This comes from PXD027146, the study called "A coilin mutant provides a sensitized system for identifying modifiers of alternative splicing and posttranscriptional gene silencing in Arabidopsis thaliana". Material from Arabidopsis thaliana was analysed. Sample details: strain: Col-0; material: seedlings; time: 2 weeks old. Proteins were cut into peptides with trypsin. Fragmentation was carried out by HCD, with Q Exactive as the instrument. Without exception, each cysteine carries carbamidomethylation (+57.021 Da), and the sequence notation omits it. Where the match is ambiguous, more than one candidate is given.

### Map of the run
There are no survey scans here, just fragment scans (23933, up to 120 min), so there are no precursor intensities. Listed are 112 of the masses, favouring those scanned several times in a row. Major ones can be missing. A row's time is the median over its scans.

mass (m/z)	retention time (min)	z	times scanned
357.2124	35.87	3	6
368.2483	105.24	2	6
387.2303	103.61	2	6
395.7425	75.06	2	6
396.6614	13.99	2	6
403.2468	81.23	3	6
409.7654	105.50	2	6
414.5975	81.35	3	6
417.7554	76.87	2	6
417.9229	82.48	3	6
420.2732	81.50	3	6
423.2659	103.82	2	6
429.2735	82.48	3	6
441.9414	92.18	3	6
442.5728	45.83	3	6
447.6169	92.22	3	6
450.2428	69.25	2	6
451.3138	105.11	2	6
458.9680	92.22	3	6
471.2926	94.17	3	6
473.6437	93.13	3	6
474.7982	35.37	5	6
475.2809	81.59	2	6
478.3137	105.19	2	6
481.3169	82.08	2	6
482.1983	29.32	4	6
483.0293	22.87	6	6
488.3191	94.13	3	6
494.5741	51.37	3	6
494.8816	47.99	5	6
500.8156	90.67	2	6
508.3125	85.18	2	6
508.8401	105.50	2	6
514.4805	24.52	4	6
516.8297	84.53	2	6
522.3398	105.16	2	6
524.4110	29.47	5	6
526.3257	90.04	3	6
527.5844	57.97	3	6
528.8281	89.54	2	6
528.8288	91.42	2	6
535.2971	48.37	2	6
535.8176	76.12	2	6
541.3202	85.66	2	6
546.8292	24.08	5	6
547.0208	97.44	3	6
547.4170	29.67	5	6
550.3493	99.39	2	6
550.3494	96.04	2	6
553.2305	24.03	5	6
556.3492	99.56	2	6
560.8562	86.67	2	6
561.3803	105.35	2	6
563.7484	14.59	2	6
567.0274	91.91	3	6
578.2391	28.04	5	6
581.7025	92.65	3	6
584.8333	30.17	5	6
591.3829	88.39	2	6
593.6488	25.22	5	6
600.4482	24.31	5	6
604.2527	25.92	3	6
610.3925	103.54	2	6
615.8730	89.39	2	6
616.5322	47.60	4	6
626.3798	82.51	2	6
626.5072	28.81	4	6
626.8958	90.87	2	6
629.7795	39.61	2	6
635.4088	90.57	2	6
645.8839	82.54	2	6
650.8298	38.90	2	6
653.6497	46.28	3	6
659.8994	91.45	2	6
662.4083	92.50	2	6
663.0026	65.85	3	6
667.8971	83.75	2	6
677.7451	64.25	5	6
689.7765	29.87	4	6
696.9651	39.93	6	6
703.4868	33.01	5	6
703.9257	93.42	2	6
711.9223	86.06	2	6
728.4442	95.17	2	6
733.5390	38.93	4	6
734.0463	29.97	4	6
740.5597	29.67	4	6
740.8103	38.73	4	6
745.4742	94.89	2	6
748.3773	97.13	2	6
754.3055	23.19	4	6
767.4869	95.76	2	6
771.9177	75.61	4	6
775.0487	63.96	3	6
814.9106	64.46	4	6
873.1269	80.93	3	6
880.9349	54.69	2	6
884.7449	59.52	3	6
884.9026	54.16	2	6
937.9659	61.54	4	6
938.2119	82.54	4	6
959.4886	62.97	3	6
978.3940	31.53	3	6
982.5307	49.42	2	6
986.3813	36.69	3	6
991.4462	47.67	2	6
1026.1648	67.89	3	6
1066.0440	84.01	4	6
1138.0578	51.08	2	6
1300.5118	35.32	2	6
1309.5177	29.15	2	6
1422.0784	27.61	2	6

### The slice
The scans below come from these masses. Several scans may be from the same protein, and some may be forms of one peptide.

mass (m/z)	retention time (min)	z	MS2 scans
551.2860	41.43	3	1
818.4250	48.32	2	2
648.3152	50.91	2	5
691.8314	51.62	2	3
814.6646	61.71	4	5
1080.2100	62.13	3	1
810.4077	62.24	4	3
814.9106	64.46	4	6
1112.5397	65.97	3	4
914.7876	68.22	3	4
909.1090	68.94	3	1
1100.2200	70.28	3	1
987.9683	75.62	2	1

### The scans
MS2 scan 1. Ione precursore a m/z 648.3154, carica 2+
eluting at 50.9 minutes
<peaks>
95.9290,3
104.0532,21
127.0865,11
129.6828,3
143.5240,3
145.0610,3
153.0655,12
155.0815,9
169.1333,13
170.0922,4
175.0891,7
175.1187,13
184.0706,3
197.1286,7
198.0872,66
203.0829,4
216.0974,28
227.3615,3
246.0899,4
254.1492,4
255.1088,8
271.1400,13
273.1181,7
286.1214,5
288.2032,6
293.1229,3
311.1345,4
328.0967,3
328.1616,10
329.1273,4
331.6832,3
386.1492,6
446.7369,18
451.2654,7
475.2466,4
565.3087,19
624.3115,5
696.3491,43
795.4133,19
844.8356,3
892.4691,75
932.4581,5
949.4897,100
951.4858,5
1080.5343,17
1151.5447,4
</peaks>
ID: GSAMGPVMNYLR
Confidence in the match: confident, 99%
From: Coilin (COIL, Q8RWK8)
Interpreted peaks: immonium M 104.0532 | internal GP-CO 127.0865 | b2 145.0610 | internal GP 155.0815 | internal PV-CO 169.1333 | internal AM-CO 175.0891 | y1 175.1187 | internal PV 197.1286 | b3-H2O 198.0872 | internal AM 203.0829 | b3 216.0974 | internal MN 246.0899 | internal GPV 254.1492 | internal MGP 286.1214 | y2 288.2032 | b4-H2O 329.1273 | b5-H2O 386.1492 | y7^2+ 446.7369 | y3 451.2654 | y8^2+ 475.2466 | y4 565.3087 | y5 696.3491 | y6 795.4133 | y7 892.4691 | y8-NH3 932.4581 | y8 949.4897 | y9 1080.5343

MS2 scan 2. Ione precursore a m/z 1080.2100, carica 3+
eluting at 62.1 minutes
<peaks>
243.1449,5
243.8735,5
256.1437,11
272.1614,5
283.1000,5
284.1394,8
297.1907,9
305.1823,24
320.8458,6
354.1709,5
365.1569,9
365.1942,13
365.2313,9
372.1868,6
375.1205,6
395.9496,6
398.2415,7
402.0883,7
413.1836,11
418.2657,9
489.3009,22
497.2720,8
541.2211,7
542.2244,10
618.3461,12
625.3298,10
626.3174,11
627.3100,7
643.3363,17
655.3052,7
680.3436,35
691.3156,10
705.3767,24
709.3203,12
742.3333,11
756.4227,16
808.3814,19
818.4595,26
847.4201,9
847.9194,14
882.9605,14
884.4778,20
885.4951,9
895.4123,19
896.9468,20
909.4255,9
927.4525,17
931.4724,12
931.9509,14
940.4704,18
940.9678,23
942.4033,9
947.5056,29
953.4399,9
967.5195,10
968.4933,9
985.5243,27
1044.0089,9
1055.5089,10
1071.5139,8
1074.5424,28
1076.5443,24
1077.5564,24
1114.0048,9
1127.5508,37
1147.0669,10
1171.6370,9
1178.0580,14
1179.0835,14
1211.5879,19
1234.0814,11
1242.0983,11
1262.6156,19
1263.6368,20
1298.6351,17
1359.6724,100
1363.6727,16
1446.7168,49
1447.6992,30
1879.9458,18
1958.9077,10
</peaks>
ID: LSANKELQTPAKEN(-17.03)GEVSPWEELSEALSAK
Confidence in the match: leaning, 65%
Other contenders: anything else, doubtful, 35%
From: Coilin (COIL, Q8RWK8), if the peptide is right
Interpreted peaks: internal NK 243.1449 | internal PW-CO 256.1437 | b3 272.1614 | internal PW 284.1394 | internal PAK 297.1907 | y3 305.1823 | internal NKE 372.1868 | internal TPAK 398.2415 | internal PWE 413.1836 | y4 418.2657 | y5 489.3009 | b5-NH3 497.2720 | internal PWEE 542.2244 | y6 618.3461 | b6-H2O 625.3298 | b6-NH3 626.3174 | b6 643.3363 | internal PWEEL 655.3052 | y12^2+ 680.3436 | y7 705.3767 | internal PWEELS 742.3333 | b7 756.4227 | y8 818.4595 | b16^2+ 847.4201 | b16^2+ isotope 847.9194 | b8 884.4778 | b17^2+ 896.9468 | b18-H2O^2+ 931.4724 | b18-NH3^2+ 931.9509 | b18^2+ 940.4704 | b18^2+ isotope 940.9678 | y9 947.5056 | b9-H2O 967.5195 | b9-NH3 968.4933 | b9 985.5243 | precursor-NH3^3+ 1074.5424 | y10 1076.5443 | y10 isotope 1077.5564 | y21^2+ 1127.5508 | y22^2+ 1178.0580 | y23^2+ 1242.0983 | y11 1262.6156 | y24^2+ 1298.6351 | y12 1359.6724 | y13 1446.7168 | b18 1879.9458

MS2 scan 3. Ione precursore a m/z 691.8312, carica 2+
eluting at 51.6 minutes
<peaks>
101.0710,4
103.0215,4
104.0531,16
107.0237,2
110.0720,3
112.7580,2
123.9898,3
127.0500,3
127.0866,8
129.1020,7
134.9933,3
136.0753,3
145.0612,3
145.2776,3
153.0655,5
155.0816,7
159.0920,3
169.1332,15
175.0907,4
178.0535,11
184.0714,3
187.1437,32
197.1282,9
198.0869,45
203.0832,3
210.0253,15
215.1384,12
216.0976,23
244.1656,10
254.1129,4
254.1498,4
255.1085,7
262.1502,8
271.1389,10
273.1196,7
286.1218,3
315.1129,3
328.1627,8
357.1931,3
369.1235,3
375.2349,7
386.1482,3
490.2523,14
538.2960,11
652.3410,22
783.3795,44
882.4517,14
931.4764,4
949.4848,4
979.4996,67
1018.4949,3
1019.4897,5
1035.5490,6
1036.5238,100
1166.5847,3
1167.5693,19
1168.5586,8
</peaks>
Against scan 1, this peptide measures about 87.03 Da heavier. Recurring here: scan 1's b2 and b3. Moved by the same mass: that scan's y1 to 262.1502 (y2 here), y2 to 375.2349 (y3 here), y3 to 538.2960 (y4 here), y4 to 652.3410 (y5 here), y5 to 783.3795 (y6 here).
ID: GSAMGPVMNYLRS
Confidence in the match: confident, 99%
From: Coilin (COIL, Q8RWK8)
Interpreted peaks: immonium M 104.0531 | b2-H2O 127.0500 | internal GP-CO 127.0866 | immonium Y 136.0753 | b2 145.0612 | internal GP 155.0816 | internal PV-CO 169.1332 | internal AM-CO 175.0907 | internal PV 197.1282 | b3-H2O 198.0869 | internal AM 203.0832 | b3 216.0976 | internal GPV 254.1498 | y2 262.1502 | internal MGP 286.1218 | y3 375.2349 | b5-H2O 386.1482 | y8^2+ 490.2523 | y4 538.2960 | y5 652.3410 | y6 783.3795 | y7 882.4517 | y8 979.4996 | y9-NH3 1019.4897 | y9 1036.5238 | y10 1167.5693

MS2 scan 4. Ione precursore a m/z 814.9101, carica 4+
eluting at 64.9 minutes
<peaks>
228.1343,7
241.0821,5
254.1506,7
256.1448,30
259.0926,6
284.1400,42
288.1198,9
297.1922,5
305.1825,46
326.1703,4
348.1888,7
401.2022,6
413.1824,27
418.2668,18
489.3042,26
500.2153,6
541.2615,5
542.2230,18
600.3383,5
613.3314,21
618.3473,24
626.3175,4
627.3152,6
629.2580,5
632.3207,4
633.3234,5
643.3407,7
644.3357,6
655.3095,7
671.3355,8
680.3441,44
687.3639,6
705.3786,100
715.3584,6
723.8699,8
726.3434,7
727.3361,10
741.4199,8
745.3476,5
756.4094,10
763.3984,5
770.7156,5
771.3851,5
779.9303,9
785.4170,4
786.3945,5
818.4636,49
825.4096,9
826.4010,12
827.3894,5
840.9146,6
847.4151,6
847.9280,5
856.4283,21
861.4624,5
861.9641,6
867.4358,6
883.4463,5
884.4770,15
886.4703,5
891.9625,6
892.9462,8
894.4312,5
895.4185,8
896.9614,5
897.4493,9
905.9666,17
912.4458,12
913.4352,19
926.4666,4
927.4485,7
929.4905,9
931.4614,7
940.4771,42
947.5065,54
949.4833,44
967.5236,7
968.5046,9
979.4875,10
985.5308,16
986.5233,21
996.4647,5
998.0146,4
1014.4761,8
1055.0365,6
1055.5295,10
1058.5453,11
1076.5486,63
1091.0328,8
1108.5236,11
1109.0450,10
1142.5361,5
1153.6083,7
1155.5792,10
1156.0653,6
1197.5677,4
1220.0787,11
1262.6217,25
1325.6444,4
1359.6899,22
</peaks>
ID: LSANKELQTPAKEN(+0.98)GEVSPWEELSEALSAK
Confidence in the match: fairly confident, 95%
From: Coilin (COIL, Q8RWK8)
Interpreted peaks: internal EE-H2O 241.0821 | b3-H2O 254.1506 | internal PW-CO 256.1448 | internal EE 259.0926 | internal PW 284.1400 | internal SEA 288.1198 | internal PAK 297.1922 | y3 305.1825 | internal LSEA 401.2022 | internal PWE 413.1824 | y4 418.2668 | y5 489.3042 | internal SPWE 500.2153 | internal PAKEN(+0.98) 541.2615 | internal PWEE 542.2230 | y6-H2O 600.3383 | y6 618.3473 | b6-NH3 626.3175 | b18^3+ 633.3234 | b6 643.3407 | internal PWEEL 655.3095 | y12-H2O^2+ 671.3355 | y12^2+ 680.3441 | y7-H2O 687.3639 | y7 705.3786 | y13-NH3^2+ 715.3584 | y13^2+ 723.8699 | b14^2+ 763.3984 | b21^3+ 770.7156 | y8 818.4636 | b16-H2O^2+ 847.4151 | b16-NH3^2+ 847.9280 | b16^2+ 856.4283 | b8 884.4770 | b17-H2O^2+ 896.9614 | b17-NH3^2+ 897.4493 | b17^2+ 905.9666 | y9-H2O 929.4905 | b18-H2O^2+ 940.4771 | y9 947.5065 | b18^2+ 949.4833 | b9-H2O 967.5236 | b9-NH3 968.5046 | b9 985.5308 | b19^2+ 998.0146 | y10-H2O 1058.5453 | y10 1076.5486 | b20^2+ 1091.0328 | b11 1153.6083 | b21^2+ 1155.5792 | b22^2+ 1220.0787 | y11 1262.6217 | y12 1359.6899

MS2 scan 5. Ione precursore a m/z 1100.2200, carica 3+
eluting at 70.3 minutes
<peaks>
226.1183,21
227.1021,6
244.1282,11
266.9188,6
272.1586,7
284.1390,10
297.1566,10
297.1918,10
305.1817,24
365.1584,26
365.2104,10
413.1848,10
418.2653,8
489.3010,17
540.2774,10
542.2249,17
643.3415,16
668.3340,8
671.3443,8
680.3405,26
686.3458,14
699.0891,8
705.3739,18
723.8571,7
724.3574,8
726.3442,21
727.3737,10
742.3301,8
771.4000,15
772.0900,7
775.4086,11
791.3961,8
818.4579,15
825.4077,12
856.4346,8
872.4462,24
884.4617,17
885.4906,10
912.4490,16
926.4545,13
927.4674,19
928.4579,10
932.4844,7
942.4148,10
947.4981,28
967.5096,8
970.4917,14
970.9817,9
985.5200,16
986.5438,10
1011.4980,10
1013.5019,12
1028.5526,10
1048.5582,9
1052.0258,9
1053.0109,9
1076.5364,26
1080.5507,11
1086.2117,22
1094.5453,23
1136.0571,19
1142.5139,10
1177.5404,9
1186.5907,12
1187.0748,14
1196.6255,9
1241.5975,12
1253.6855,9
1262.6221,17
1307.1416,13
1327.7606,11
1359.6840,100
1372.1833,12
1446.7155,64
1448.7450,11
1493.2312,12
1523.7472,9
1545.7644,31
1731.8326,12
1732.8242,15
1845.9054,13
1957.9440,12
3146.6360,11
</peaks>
Compared with scan 4, this peptide measures about 42.03 Da heavier. Shared peaks include that scan's y7, y8, y9, y10, y11, y12, y12^2+ and y13^2+. Moved by the same mass, divided by the ion's charge: scan 4's b18^2+ to 970.4917.
ID: (+43.01)-LSANKELQTPAKENGEVSPWEELSEALSAK
Confidence in the match: fairly confident, 90%
From: Coilin (COIL, Q8RWK8)
Interpreted peaks: b2-H2O 226.1183 | b2 244.1282 | internal ALS 272.1586 | internal PW 284.1390 | b3-H2O 297.1566 | internal PAK 297.1918 | y3 305.1817 | y4 418.2653 | y5 489.3010 | b5-NH3 540.2774 | internal PWEE 542.2249 | b6-H2O 668.3340 | y12-H2O^2+ 671.3443 | y12^2+ 680.3405 | b6 686.3458 | y7 705.3739 | y13^2+ 723.8571 | y13^2+ isotope 724.3574 | b13^2+ 727.3737 | b14-H2O^2+ 775.4086 | y8 818.4579 | y9 947.4981 | b18^2+ 970.4917 | b9-NH3 1011.4980 | b9 1028.5526 | y19^2+ 1052.0258 | y10 1076.5364 | precursor-NH3^3+ 1094.5453 | y21^2+ 1136.0571 | y22^2+ 1186.5907 | b11 1196.6255 | y23-H2O^2+ 1241.5975 | y11 1262.6221 | y24^2+ 1307.1416 | y12 1359.6840 | y13 1446.7155 | y14 1545.7644 | y16 1731.8326 | y16 isotope 1732.8242 | y17 1845.9054

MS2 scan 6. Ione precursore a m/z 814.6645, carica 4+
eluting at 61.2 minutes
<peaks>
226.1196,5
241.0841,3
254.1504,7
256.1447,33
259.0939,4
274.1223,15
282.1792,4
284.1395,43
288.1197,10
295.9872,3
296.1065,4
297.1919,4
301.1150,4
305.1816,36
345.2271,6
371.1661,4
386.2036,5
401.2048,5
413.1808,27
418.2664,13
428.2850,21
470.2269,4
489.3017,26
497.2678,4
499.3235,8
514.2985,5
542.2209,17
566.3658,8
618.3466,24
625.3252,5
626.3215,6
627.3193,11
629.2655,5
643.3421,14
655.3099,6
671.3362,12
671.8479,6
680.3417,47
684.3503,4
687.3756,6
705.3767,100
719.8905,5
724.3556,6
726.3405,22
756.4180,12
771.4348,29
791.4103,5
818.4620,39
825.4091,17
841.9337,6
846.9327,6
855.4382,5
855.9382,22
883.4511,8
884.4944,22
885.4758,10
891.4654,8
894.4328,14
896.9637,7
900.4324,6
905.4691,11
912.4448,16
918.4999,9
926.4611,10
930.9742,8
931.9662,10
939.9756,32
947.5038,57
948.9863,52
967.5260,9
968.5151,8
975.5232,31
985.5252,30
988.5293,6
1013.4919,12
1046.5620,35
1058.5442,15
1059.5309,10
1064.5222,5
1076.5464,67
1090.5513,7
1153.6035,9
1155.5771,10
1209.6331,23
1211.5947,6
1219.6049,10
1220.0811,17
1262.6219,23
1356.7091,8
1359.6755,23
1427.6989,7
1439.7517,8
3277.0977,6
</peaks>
Relative to scan 4, this peptide measures about 0.98 Da lighter. The peaks in common include that scan's y6, y7, y8, y9, y10, y11, y12 and y12^2+. Moved by the same mass, divided by the ion's charge: scan 4's b16^2+ to 855.9382, b17^2+ to 905.4691, b18^2+ to 948.9863, b20^2+ to 1090.5513, b22^2+ to 1219.6049.
ID: LSANKELQTPAKENGEVSPWEELSEALSAK
Confidence in the match: confident, 99%
From: Coilin (COIL, Q8RWK8)
Interpreted peaks: b3-H2O 254.1504 | internal PW-CO 256.1447 | internal EE 259.0939 | internal PW 284.1395 | internal SEA 288.1197 | internal PAK 297.1919 | internal ENG 301.1150 | y3 305.1816 | b4 386.2036 | internal LSEA 401.2048 | internal PWE 413.1808 | y4 418.2664 | y5 489.3017 | b5-NH3 497.2678 | b5 514.2985 | internal PWEE 542.2209 | y6 618.3466 | b6-H2O 625.3252 | b6-NH3 626.3215 | b6 643.3421 | internal PWEEL 655.3099 | y12-H2O^2+ 671.3362 | y12^2+ 680.3417 | y7 705.3767 | b7 756.4180 | b15^2+ 791.4103 | y8 818.4620 | b16-H2O^2+ 846.9327 | b16^2+ 855.9382 | b17-NH3^2+ 896.9637 | b17^2+ 905.4691 | b18-H2O^2+ 939.9756 | y9 947.5038 | b18^2+ 948.9863 | b9-H2O 967.5260 | b9-NH3 968.5151 | b9 985.5252 | b28^3+ 1013.4919 | y10-H2O 1058.5442 | y10-NH3 1059.5309 | y10 1076.5464 | b20^2+ 1090.5513 | b22^2+ 1219.6049 | y11 1262.6219 | y12 1359.6755
Likely also present: MAAFYAGFPETVAVR, charge 2, m/z 815.41; its peaks: b3 274.1223 | y3 345.2271 | y7 771.4348 | y8 918.4999 | y9 975.5232 | y10 1046.5620

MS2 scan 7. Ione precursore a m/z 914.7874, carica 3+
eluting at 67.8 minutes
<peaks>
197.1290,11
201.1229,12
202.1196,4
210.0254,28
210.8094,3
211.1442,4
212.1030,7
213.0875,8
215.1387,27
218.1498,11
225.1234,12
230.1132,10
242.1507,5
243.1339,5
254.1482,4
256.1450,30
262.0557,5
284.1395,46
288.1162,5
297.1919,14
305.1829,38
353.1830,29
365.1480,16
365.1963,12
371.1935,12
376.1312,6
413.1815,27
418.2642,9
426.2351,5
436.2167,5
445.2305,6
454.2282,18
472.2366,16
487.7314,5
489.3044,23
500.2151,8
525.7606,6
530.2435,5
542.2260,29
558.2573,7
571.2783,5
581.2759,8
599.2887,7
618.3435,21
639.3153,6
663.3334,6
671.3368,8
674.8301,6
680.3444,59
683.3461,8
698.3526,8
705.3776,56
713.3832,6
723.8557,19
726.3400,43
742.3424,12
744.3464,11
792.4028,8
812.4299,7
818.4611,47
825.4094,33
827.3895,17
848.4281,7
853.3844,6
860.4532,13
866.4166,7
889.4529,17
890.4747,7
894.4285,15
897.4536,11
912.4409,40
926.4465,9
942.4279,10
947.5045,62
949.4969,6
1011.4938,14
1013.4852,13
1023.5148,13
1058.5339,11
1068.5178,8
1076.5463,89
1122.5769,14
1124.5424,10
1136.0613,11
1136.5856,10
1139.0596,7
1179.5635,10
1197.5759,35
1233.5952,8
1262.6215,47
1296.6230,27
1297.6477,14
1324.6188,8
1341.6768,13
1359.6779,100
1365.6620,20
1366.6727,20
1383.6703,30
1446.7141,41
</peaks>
Against scan 6, the neutral mass is about 513.29 Da lighter. Shared peaks include scan 6's y6, y7, y8, y9, y10, y11, y12 and y12^2+. Moved by the same mass, divided by the ion's charge: scan 6's b7 to 243.1339 (b2 here), b9 to 472.2366 (b4 here), b16^2+ to 599.2887 (b11^2+ here).
ID: ELQTPAKENGEVSPWEELSEALSAK
Confidence in the match: confident, 99%
From: Coilin (COIL, Q8RWK8)
Interpreted peaks: y2-NH3 201.1229 | internal QT-CO 202.1196 | internal QT-H2O 212.1030 | a2 215.1387 | y2 218.1498 | b2-H2O 225.1234 | internal QT 230.1132 | internal LQ 242.1507 | b2 243.1339 | internal PW-CO 256.1450 | internal PW 284.1395 | internal SEA 288.1162 | internal PAK 297.1919 | y3 305.1829 | b3-H2O 353.1830 | b3 371.1935 | internal PWE 413.1815 | y4 418.2642 | internal PAKE 426.2351 | b4-H2O 454.2282 | b4 472.2366 | y5 489.3044 | internal SPWE 500.2151 | b10-H2O^2+ 525.7606 | internal PWEE 542.2260 | internal WEEL 558.2573 | b11^2+ 599.2887 | y6 618.3435 | y12-H2O^2+ 671.3368 | y12^2+ 680.3444 | b13-H2O^2+ 683.3461 | y7 705.3776 | y13^2+ 723.8557 | internal PWEELS 742.3424 | y8 818.4611 | y16^2+ 866.4166 | b8 897.4536 | y9 947.5045 | b9 1011.4938 | y10-H2O 1058.5339 | b10 1068.5178 | y10 1076.5463 | y21^2+ 1136.0613 | b11-H2O 1179.5635 | b11 1197.5759 | y11 1262.6215 | b12 1296.6230 | y12-H2O 1341.6768 | y12 1359.6779 | b13-H2O 1365.6620 | b13-H2O isotope 1366.6727 | b13 1383.6703 | y13 1446.7141

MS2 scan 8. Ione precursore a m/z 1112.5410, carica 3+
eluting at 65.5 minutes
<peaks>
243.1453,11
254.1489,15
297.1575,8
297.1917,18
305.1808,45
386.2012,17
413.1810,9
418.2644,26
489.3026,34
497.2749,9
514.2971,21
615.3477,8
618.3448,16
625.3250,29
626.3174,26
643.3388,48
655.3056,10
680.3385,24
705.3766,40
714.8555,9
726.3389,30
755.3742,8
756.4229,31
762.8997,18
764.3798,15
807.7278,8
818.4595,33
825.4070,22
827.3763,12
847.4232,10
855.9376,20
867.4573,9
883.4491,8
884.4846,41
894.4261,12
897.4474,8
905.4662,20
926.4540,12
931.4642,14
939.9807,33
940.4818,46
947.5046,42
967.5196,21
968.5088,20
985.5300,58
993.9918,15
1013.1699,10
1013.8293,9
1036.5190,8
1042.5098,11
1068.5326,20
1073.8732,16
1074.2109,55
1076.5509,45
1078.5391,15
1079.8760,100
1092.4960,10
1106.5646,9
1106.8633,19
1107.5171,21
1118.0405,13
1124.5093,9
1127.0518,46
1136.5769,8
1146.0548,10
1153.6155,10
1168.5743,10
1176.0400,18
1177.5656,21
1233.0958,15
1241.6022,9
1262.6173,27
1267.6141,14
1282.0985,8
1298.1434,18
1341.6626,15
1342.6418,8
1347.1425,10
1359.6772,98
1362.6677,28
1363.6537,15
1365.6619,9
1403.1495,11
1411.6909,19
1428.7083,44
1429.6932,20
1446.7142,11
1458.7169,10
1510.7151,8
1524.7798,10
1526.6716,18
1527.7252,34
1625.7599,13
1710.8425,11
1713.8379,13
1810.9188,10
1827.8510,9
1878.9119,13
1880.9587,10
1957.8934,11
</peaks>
Against scan 6, this peptide measures about 79.97 Da heavier. Recurring here: that scan's y6, y7, y8, y9, y10, y11, y12 and y12^2+.
ID: LSANKELQTPAKENGEVS(+79.97)PWEELSEALSAK
Confidence in the match: confident, 99%
From: Coilin (COIL, Q8RWK8)
Interpreted peaks: internal NK 243.1453 | b3-H2O 254.1489 | internal PAK 297.1917 | y3 305.1808 | b4 386.2012 | internal PWE 413.1810 | y4 418.2644 | y5 489.3026 | b5-NH3 497.2749 | b5 514.2971 | a6 615.3477 | y6 618.3448 | b6-H2O 625.3250 | b6-NH3 626.3174 | b6 643.3388 | internal PWEEL 655.3056 | y12^2+ 680.3385 | y7 705.3766 | y13-H3PO4^2+ 714.8555 | b7 756.4229 | b14^2+ 762.8997 | y14-H3PO4^2+ 764.3798 | y8 818.4595 | b16-NH3^2+ 847.4232 | b16^2+ 855.9376 | b8-NH3 867.4573 | b8 884.4846 | b17^2+ 905.4662 | b18-H3PO4^2+ 939.9807 | b18-H3PO4^2+ isotope 940.4818 | y9 947.5046 | b9-H2O 967.5196 | b9-NH3 968.5088 | b9 985.5300 | y10 1076.5509 | y20-H3PO4^2+ 1078.5391 | precursor-H3PO4^3+ 1079.8760 | precursor-NH3^3+ 1106.8633 | y21-H3PO4^2+ 1127.0518 | b11-NH3 1136.5769 | b21-H3PO4^2+ 1146.0548 | b11 1153.6155 | y21^2+ 1176.0400 | y22-H3PO4^2+ 1177.5656 | y23-H3PO4^2+ 1241.6022 | y11 1262.6173 | y24-H3PO4^2+ 1298.1434 | y12-H2O 1341.6626 | y12-NH3 1342.6418 | y24^2+ 1347.1425 | y12 1359.6772 | y25-H3PO4^2+ 1362.6677 | y25-NH3^2+ 1403.1495 | y13-H3PO4 1428.7083 | b14 1524.7798 | y13 1526.6716 | y14 1625.7599 | b16 1710.8425 | y16-H3PO4 1713.8379 | y17-H3PO4 1827.8510

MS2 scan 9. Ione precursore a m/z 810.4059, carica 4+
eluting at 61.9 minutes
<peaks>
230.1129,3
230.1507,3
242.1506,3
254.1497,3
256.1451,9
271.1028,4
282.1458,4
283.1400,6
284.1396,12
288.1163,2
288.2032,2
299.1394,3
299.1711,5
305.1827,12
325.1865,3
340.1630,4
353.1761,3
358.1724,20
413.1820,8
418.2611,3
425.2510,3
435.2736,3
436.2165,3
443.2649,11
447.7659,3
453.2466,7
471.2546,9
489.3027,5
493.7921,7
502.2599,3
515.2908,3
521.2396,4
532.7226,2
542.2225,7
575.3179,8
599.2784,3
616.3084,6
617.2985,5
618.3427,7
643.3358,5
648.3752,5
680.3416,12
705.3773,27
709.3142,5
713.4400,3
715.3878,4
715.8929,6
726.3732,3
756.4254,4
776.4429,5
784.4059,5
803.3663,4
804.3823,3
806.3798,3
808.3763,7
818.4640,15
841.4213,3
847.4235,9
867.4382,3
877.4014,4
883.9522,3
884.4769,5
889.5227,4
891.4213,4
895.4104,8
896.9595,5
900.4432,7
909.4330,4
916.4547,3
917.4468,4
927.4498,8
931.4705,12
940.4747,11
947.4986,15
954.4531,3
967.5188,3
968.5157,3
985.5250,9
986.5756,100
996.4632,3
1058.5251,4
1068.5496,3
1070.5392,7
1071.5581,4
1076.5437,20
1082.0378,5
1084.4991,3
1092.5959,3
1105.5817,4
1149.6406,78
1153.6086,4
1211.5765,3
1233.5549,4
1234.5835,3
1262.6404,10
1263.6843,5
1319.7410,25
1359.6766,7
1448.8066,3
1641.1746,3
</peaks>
Relative to scan 6, this peptide measures about 17.03 Da lighter. Recurring here: scan 6's y6, y7, y8, y9, y10, y11, y12 and y12^2+. Shifted by that mass, divided by the ion's charge: that scan's b16^2+ to 847.4235, b17^2+ to 896.9595, b18^2+ to 940.4747, b20^2+ to 1082.0378.
ID: LSANKELQTPAKEN(-17.03)GEVSPWEELSEALSAK
Confidence in the match: leaning, 70%
Other contenders: anything else, doubtful, 30%
From: Coilin (COIL, Q8RWK8), if the peptide is right
Interpreted peaks: b3-H2O 254.1497 | internal SEA 288.1163 | y3 305.1827 | internal PWE 413.1820 | y4 418.2611 | y5 489.3027 | internal PWEE 542.2225 | y6 618.3427 | b6 643.3358 | y12^2+ 680.3416 | y7 705.3773 | b7 756.4254 | y8 818.4640 | b16^2+ 847.4235 | b8 884.4769 | b17^2+ 896.9595 | b25^3+ 917.4468 | b18-H2O^2+ 931.4705 | b18^2+ 940.4747 | y9 947.4986 | b9-H2O 967.5188 | b9-NH3 968.5157 | b9 985.5250 | y10-H2O 1058.5251 | y10 1076.5437 | b20^2+ 1082.0378 | b11 1153.6086 | y11 1262.6404 | b12-H2O 1263.6843 | y12 1359.6766

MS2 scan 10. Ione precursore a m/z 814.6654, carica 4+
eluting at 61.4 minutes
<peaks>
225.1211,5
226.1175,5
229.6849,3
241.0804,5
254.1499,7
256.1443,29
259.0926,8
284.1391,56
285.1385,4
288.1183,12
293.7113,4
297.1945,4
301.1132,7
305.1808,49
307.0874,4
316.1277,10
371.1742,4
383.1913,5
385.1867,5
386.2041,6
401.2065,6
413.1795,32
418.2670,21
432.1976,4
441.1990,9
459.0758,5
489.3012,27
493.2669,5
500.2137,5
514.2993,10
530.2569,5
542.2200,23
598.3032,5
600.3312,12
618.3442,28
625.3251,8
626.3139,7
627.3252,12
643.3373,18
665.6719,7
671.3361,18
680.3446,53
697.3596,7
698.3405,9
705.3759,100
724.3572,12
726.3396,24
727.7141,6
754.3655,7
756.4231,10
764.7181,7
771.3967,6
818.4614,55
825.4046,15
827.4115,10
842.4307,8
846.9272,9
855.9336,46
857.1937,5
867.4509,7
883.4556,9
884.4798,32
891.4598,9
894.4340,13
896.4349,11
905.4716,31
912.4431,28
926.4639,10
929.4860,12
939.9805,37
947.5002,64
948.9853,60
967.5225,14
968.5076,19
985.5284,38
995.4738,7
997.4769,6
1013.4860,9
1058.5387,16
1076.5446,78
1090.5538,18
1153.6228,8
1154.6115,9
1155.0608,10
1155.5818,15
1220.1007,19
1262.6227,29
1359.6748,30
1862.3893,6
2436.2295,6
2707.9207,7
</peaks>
Same precursor as scan 6 and at about the same time. Recurring here: that scan's y6, y7, y8, y9, y10, y11, y12 and y12^2+.
ID: LSANKELQTPAKENGEVSPWEELSEALSAK
Confidence in the match: confident, 99%
From: Coilin (COIL, Q8RWK8)
Interpreted peaks: internal EE-H2O 241.0804 | b3-H2O 254.1499 | internal PW-CO 256.1443 | internal EE 259.0926 | internal PW 284.1391 | internal SEA 288.1183 | internal ENG 301.1132 | y3 305.1808 | internal WE 316.1277 | b4 386.2041 | internal PWE 413.1795 | y4 418.2670 | y5 489.3012 | b9^2+ 493.2669 | internal SPWE 500.2137 | b5 514.2993 | y10-NH3^2+ 530.2569 | internal PWEE 542.2200 | y6-H2O 600.3312 | y6 618.3442 | b6-H2O 625.3251 | b6-NH3 626.3139 | b6 643.3373 | y12-H2O^2+ 671.3361 | y12^2+ 680.3446 | b13-NH3^2+ 697.3596 | y7 705.3759 | b7 756.4231 | y8 818.4614 | b16-H2O^2+ 846.9272 | b16^2+ 855.9336 | b8-NH3 867.4509 | b8 884.4798 | b17^2+ 905.4716 | y9-H2O 929.4860 | b18-H2O^2+ 939.9805 | y9 947.5002 | b18^2+ 948.9853 | b9-H2O 967.5225 | b9-NH3 968.5076 | b9 985.5284 | y10-H2O 1058.5387 | y10 1076.5446 | b20^2+ 1090.5538 | b11 1153.6228 | b21^2+ 1155.0608 | y11 1262.6227 | y12 1359.6748

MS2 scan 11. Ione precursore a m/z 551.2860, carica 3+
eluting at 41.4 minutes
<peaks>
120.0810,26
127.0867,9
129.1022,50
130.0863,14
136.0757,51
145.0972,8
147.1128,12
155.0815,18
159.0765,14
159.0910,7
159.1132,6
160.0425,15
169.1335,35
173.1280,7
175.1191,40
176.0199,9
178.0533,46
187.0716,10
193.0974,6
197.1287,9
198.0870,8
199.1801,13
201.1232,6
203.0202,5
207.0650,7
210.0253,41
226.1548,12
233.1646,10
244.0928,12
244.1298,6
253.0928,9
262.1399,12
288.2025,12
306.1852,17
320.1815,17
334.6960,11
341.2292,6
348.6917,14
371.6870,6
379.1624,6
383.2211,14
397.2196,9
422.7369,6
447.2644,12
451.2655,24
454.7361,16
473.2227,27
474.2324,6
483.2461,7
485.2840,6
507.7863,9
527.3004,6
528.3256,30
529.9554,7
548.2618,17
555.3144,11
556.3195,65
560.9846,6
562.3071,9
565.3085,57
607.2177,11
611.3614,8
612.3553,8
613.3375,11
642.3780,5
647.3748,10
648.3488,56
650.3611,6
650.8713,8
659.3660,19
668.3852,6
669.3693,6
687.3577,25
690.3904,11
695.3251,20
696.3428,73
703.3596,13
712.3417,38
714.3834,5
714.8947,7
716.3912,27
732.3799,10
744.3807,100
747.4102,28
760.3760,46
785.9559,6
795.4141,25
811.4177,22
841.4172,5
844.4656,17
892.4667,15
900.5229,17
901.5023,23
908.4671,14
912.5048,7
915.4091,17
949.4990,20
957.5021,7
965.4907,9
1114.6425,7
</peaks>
Compared with scan 1, the neutral mass is about 356.22 Da heavier. The peaks in common include that scan's y1, y2, y3 and y4.
ID: ALRGSAMGPVM(+15.99)NYLR
Confidence in the match: confident, 98%
From: Coilin (COIL, Q8RWK8)
Interpreted peaks: immonium Y 136.0757 | y1 175.1191 | y2 288.2025 | b3 341.2292 | y7-CH4SO^2+ 422.7369 | y3 451.2655 | y7^2+ 454.7361 | y8^2+ 483.2461 | b5 485.2840 | a6 528.3256 | precursor-CH4SO^3+ 529.9554 | b6 556.3195 | y4 565.3085 | y5-CH4SO 648.3488 | a7 659.3660 | b7 687.3577 | y5 712.3417 | a8 716.3912 | b8 744.3807 | y6-CH4SO 747.4102 | y6 811.4177 | y7-CH4SO 844.4656 | y7 908.4671 | y8 965.4907

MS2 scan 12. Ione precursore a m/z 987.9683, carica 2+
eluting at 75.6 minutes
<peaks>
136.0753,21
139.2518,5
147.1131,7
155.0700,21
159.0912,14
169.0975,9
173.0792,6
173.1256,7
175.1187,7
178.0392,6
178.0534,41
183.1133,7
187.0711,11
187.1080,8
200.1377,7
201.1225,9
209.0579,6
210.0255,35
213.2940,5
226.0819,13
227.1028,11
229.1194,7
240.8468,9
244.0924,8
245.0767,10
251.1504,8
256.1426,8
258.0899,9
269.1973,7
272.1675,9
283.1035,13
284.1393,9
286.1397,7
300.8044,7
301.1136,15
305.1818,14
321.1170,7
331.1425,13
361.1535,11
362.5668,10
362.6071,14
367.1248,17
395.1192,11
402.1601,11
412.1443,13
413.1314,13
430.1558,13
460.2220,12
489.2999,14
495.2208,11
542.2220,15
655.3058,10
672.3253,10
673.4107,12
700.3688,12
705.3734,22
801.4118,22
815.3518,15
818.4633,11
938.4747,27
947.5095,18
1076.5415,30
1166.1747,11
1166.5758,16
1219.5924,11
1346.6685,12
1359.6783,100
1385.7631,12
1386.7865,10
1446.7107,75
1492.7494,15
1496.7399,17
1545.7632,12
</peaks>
Relative to scan 7, this peptide measures about 767.42 Da lighter. The peaks in common include scan 7's y3, y5, y7, y8, y9, y10, y12 and y13. Moved by the same mass: that scan's b11 to 430.1558 (b4 here).
ID: ENGEVSPWEELSEALSAK
Confidence in the match: confident, 99%
From: Coilin (COIL, Q8RWK8)
Interpreted peaks: y1 147.1131 | immonium W 159.0912 | y2-H2O 200.1377 | y2-NH3 201.1225 | b2-H2O 226.0819 | b2 244.0924 | b3-H2O 283.1035 | internal GEV 286.1397 | b3 301.1136 | y3 305.1818 | a4 402.1601 | b4-H2O 412.1443 | b4-NH3 413.1314 | b4 430.1558 | y5 489.2999 | internal PWEE 542.2220 | internal PWEEL 655.3058 | y7 705.3734 | y8 818.4633 | y9 947.5095 | y10 1076.5415 | y12 1359.6783 | y13 1446.7107 | y14 1545.7632
Likely also present: VTCVVVDISKDDPEVQFSWFVDDVEVHTAQTQPR, charge 4, m/z 987.23; its peaks: y1 175.1187 | b3 361.1535 | b4 460.2220 | y6 700.3688 | y8 938.4747

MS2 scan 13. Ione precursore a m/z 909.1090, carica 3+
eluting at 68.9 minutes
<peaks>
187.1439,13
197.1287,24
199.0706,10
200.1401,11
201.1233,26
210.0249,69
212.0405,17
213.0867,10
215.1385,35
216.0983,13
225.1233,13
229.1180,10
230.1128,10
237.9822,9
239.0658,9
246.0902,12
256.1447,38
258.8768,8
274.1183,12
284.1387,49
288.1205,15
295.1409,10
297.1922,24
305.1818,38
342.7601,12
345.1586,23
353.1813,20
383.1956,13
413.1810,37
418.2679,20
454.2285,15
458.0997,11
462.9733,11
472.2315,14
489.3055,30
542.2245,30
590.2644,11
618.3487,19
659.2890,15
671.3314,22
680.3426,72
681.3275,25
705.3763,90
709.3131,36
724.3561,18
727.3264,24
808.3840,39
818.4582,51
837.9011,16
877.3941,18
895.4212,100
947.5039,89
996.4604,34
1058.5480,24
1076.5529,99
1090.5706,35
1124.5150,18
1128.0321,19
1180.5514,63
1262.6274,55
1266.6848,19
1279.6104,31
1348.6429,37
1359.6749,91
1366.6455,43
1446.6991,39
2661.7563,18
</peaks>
Compared with scan 7, this peptide measures about 17.04 Da lighter. The peaks in common include scan 7's y7, y8, y9, y10, y11, y12, y12^2+ and y13. Shifted by that mass: scan 7's b11 to 1180.5514, b12 to 1279.6104, b13 to 1366.6455.
ID: ELQTPAKEN(-17.03)GEVSPWEELSEALSAK
Confidence in the match: leaning, 65%
Other contenders: anything else, doubtful, 35%
From: Coilin (COIL, Q8RWK8), if the peptide is right
Interpreted peaks: y2-H2O 200.1401 | y2-NH3 201.1233 | a2 215.1385 | b2-H2O 225.1233 | internal EV 229.1180 | internal QT 230.1128 | internal PW-CO 256.1447 | internal PW 284.1387 | internal SEA 288.1205 | internal PAK 297.1922 | y3 305.1818 | b3-H2O 353.1813 | internal PWE 413.1810 | y4 418.2679 | b4-H2O 454.2285 | b4 472.2315 | y5 489.3055 | internal PWEE 542.2245 | y6 618.3487 | y12-H2O^2+ 671.3314 | y12^2+ 680.3426 | y7 705.3763 | y8 818.4582 | y15^2+ 837.9011 | y9 947.5039 | y10-H2O 1058.5480 | y10 1076.5529 | b11 1180.5514 | y11 1262.6274 | b12 1279.6104 | b13-H2O 1348.6429 | y12 1359.6749 | b13 1366.6455 | y13 1446.6991

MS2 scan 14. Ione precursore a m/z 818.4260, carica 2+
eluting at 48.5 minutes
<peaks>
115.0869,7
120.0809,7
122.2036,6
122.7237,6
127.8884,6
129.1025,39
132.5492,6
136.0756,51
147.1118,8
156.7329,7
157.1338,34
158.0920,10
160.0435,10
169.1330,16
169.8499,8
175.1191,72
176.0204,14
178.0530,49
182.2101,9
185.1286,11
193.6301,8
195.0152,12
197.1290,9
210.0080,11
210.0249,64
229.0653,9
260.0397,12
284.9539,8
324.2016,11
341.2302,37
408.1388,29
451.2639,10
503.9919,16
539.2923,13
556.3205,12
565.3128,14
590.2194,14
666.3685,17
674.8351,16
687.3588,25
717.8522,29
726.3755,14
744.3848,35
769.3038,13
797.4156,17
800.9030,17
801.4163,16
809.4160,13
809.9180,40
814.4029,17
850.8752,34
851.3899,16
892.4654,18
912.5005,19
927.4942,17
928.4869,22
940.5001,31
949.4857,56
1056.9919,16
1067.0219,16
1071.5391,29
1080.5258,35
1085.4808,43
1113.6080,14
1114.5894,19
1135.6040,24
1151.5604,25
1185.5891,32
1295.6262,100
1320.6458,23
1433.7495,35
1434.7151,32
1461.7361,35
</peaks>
Against scan 11, the neutral mass is about 16.00 Da lighter. The peaks in common include scan 11's b3, b6, b7, b8, y1, y3 and y4. Shifted by that mass: that scan's y7 to 892.4654, y8 to 949.4857.
ID: ALRGSAMGPVMNYLR
Confidence in the match: confident, 99%
From: Coilin (COIL, Q8RWK8)
Interpreted peaks: immonium Y 136.0756 | a2 157.1338 | y1-NH3 158.0920 | internal PV-CO 169.1330 | y1 175.1191 | b2 185.1286 | internal PV 197.1290 | b3-NH3 324.2016 | b3 341.2302 | y3 451.2639 | b6-NH3 539.2923 | b6 556.3205 | y4 565.3128 | b13^2+ 674.8351 | b7 687.3588 | y13-NH3^2+ 717.8522 | y13^2+ 726.3755 | b8 744.3848 | precursor-H2O^2+ 809.4160 | precursor-NH3^2+ 809.9180 | y7 892.4654 | b10 940.5001 | y8 949.4857 | b11 1071.5391 | y9 1080.5258 | y10 1151.5604 | b12 1185.5891 | y12 1295.6262 | a14 1433.7495 | y13-NH3 1434.7151 | b14 1461.7361

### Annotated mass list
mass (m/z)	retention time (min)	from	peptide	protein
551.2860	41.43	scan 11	ALRGSAMGPVM(+15.99)NYLR	COIL
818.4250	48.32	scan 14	ALRGSAMGPVMNYLR	COIL
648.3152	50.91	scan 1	GSAMGPVMNYLR	COIL
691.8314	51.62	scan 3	GSAMGPVMNYLRS	COIL
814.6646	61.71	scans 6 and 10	LSANKELQTPAKENGEVSPWEELSEALSAK	COIL
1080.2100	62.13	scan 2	LSANKELQTPAKEN(-17.03)GEVSPWEELSEALSAK (uncertain)	COIL, if the peptide is right
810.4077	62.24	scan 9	LSANKELQTPAKEN(-17.03)GEVSPWEELSEALSAK (uncertain)	COIL, if the peptide is right
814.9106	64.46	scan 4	LSANKELQTPAKEN(+0.98)GEVSPWEELSEALSAK	COIL
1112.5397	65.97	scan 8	LSANKELQTPAKENGEVS(+79.97)PWEELSEALSAK	COIL
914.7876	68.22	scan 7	ELQTPAKENGEVSPWEELSEALSAK	COIL
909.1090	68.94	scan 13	ELQTPAKEN(-17.03)GEVSPWEELSEALSAK (uncertain)	COIL, if the peptide is right
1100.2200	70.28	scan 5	(+43.01)-LSANKELQTPAKENGEVSPWEELSEALSAK	COIL
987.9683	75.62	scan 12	ENGEVSPWEELSEALSAK	COIL

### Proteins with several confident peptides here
- Scans 1, 3, 4, 5, 6, 7, 8, 10, 11, 12 and 14: 6 peptides of Coilin (COIL, Q8RWK8). These scans cover residues 534-563 and 589-604 of its 608 residues. Scans 2, 9 and 13 may belong here too.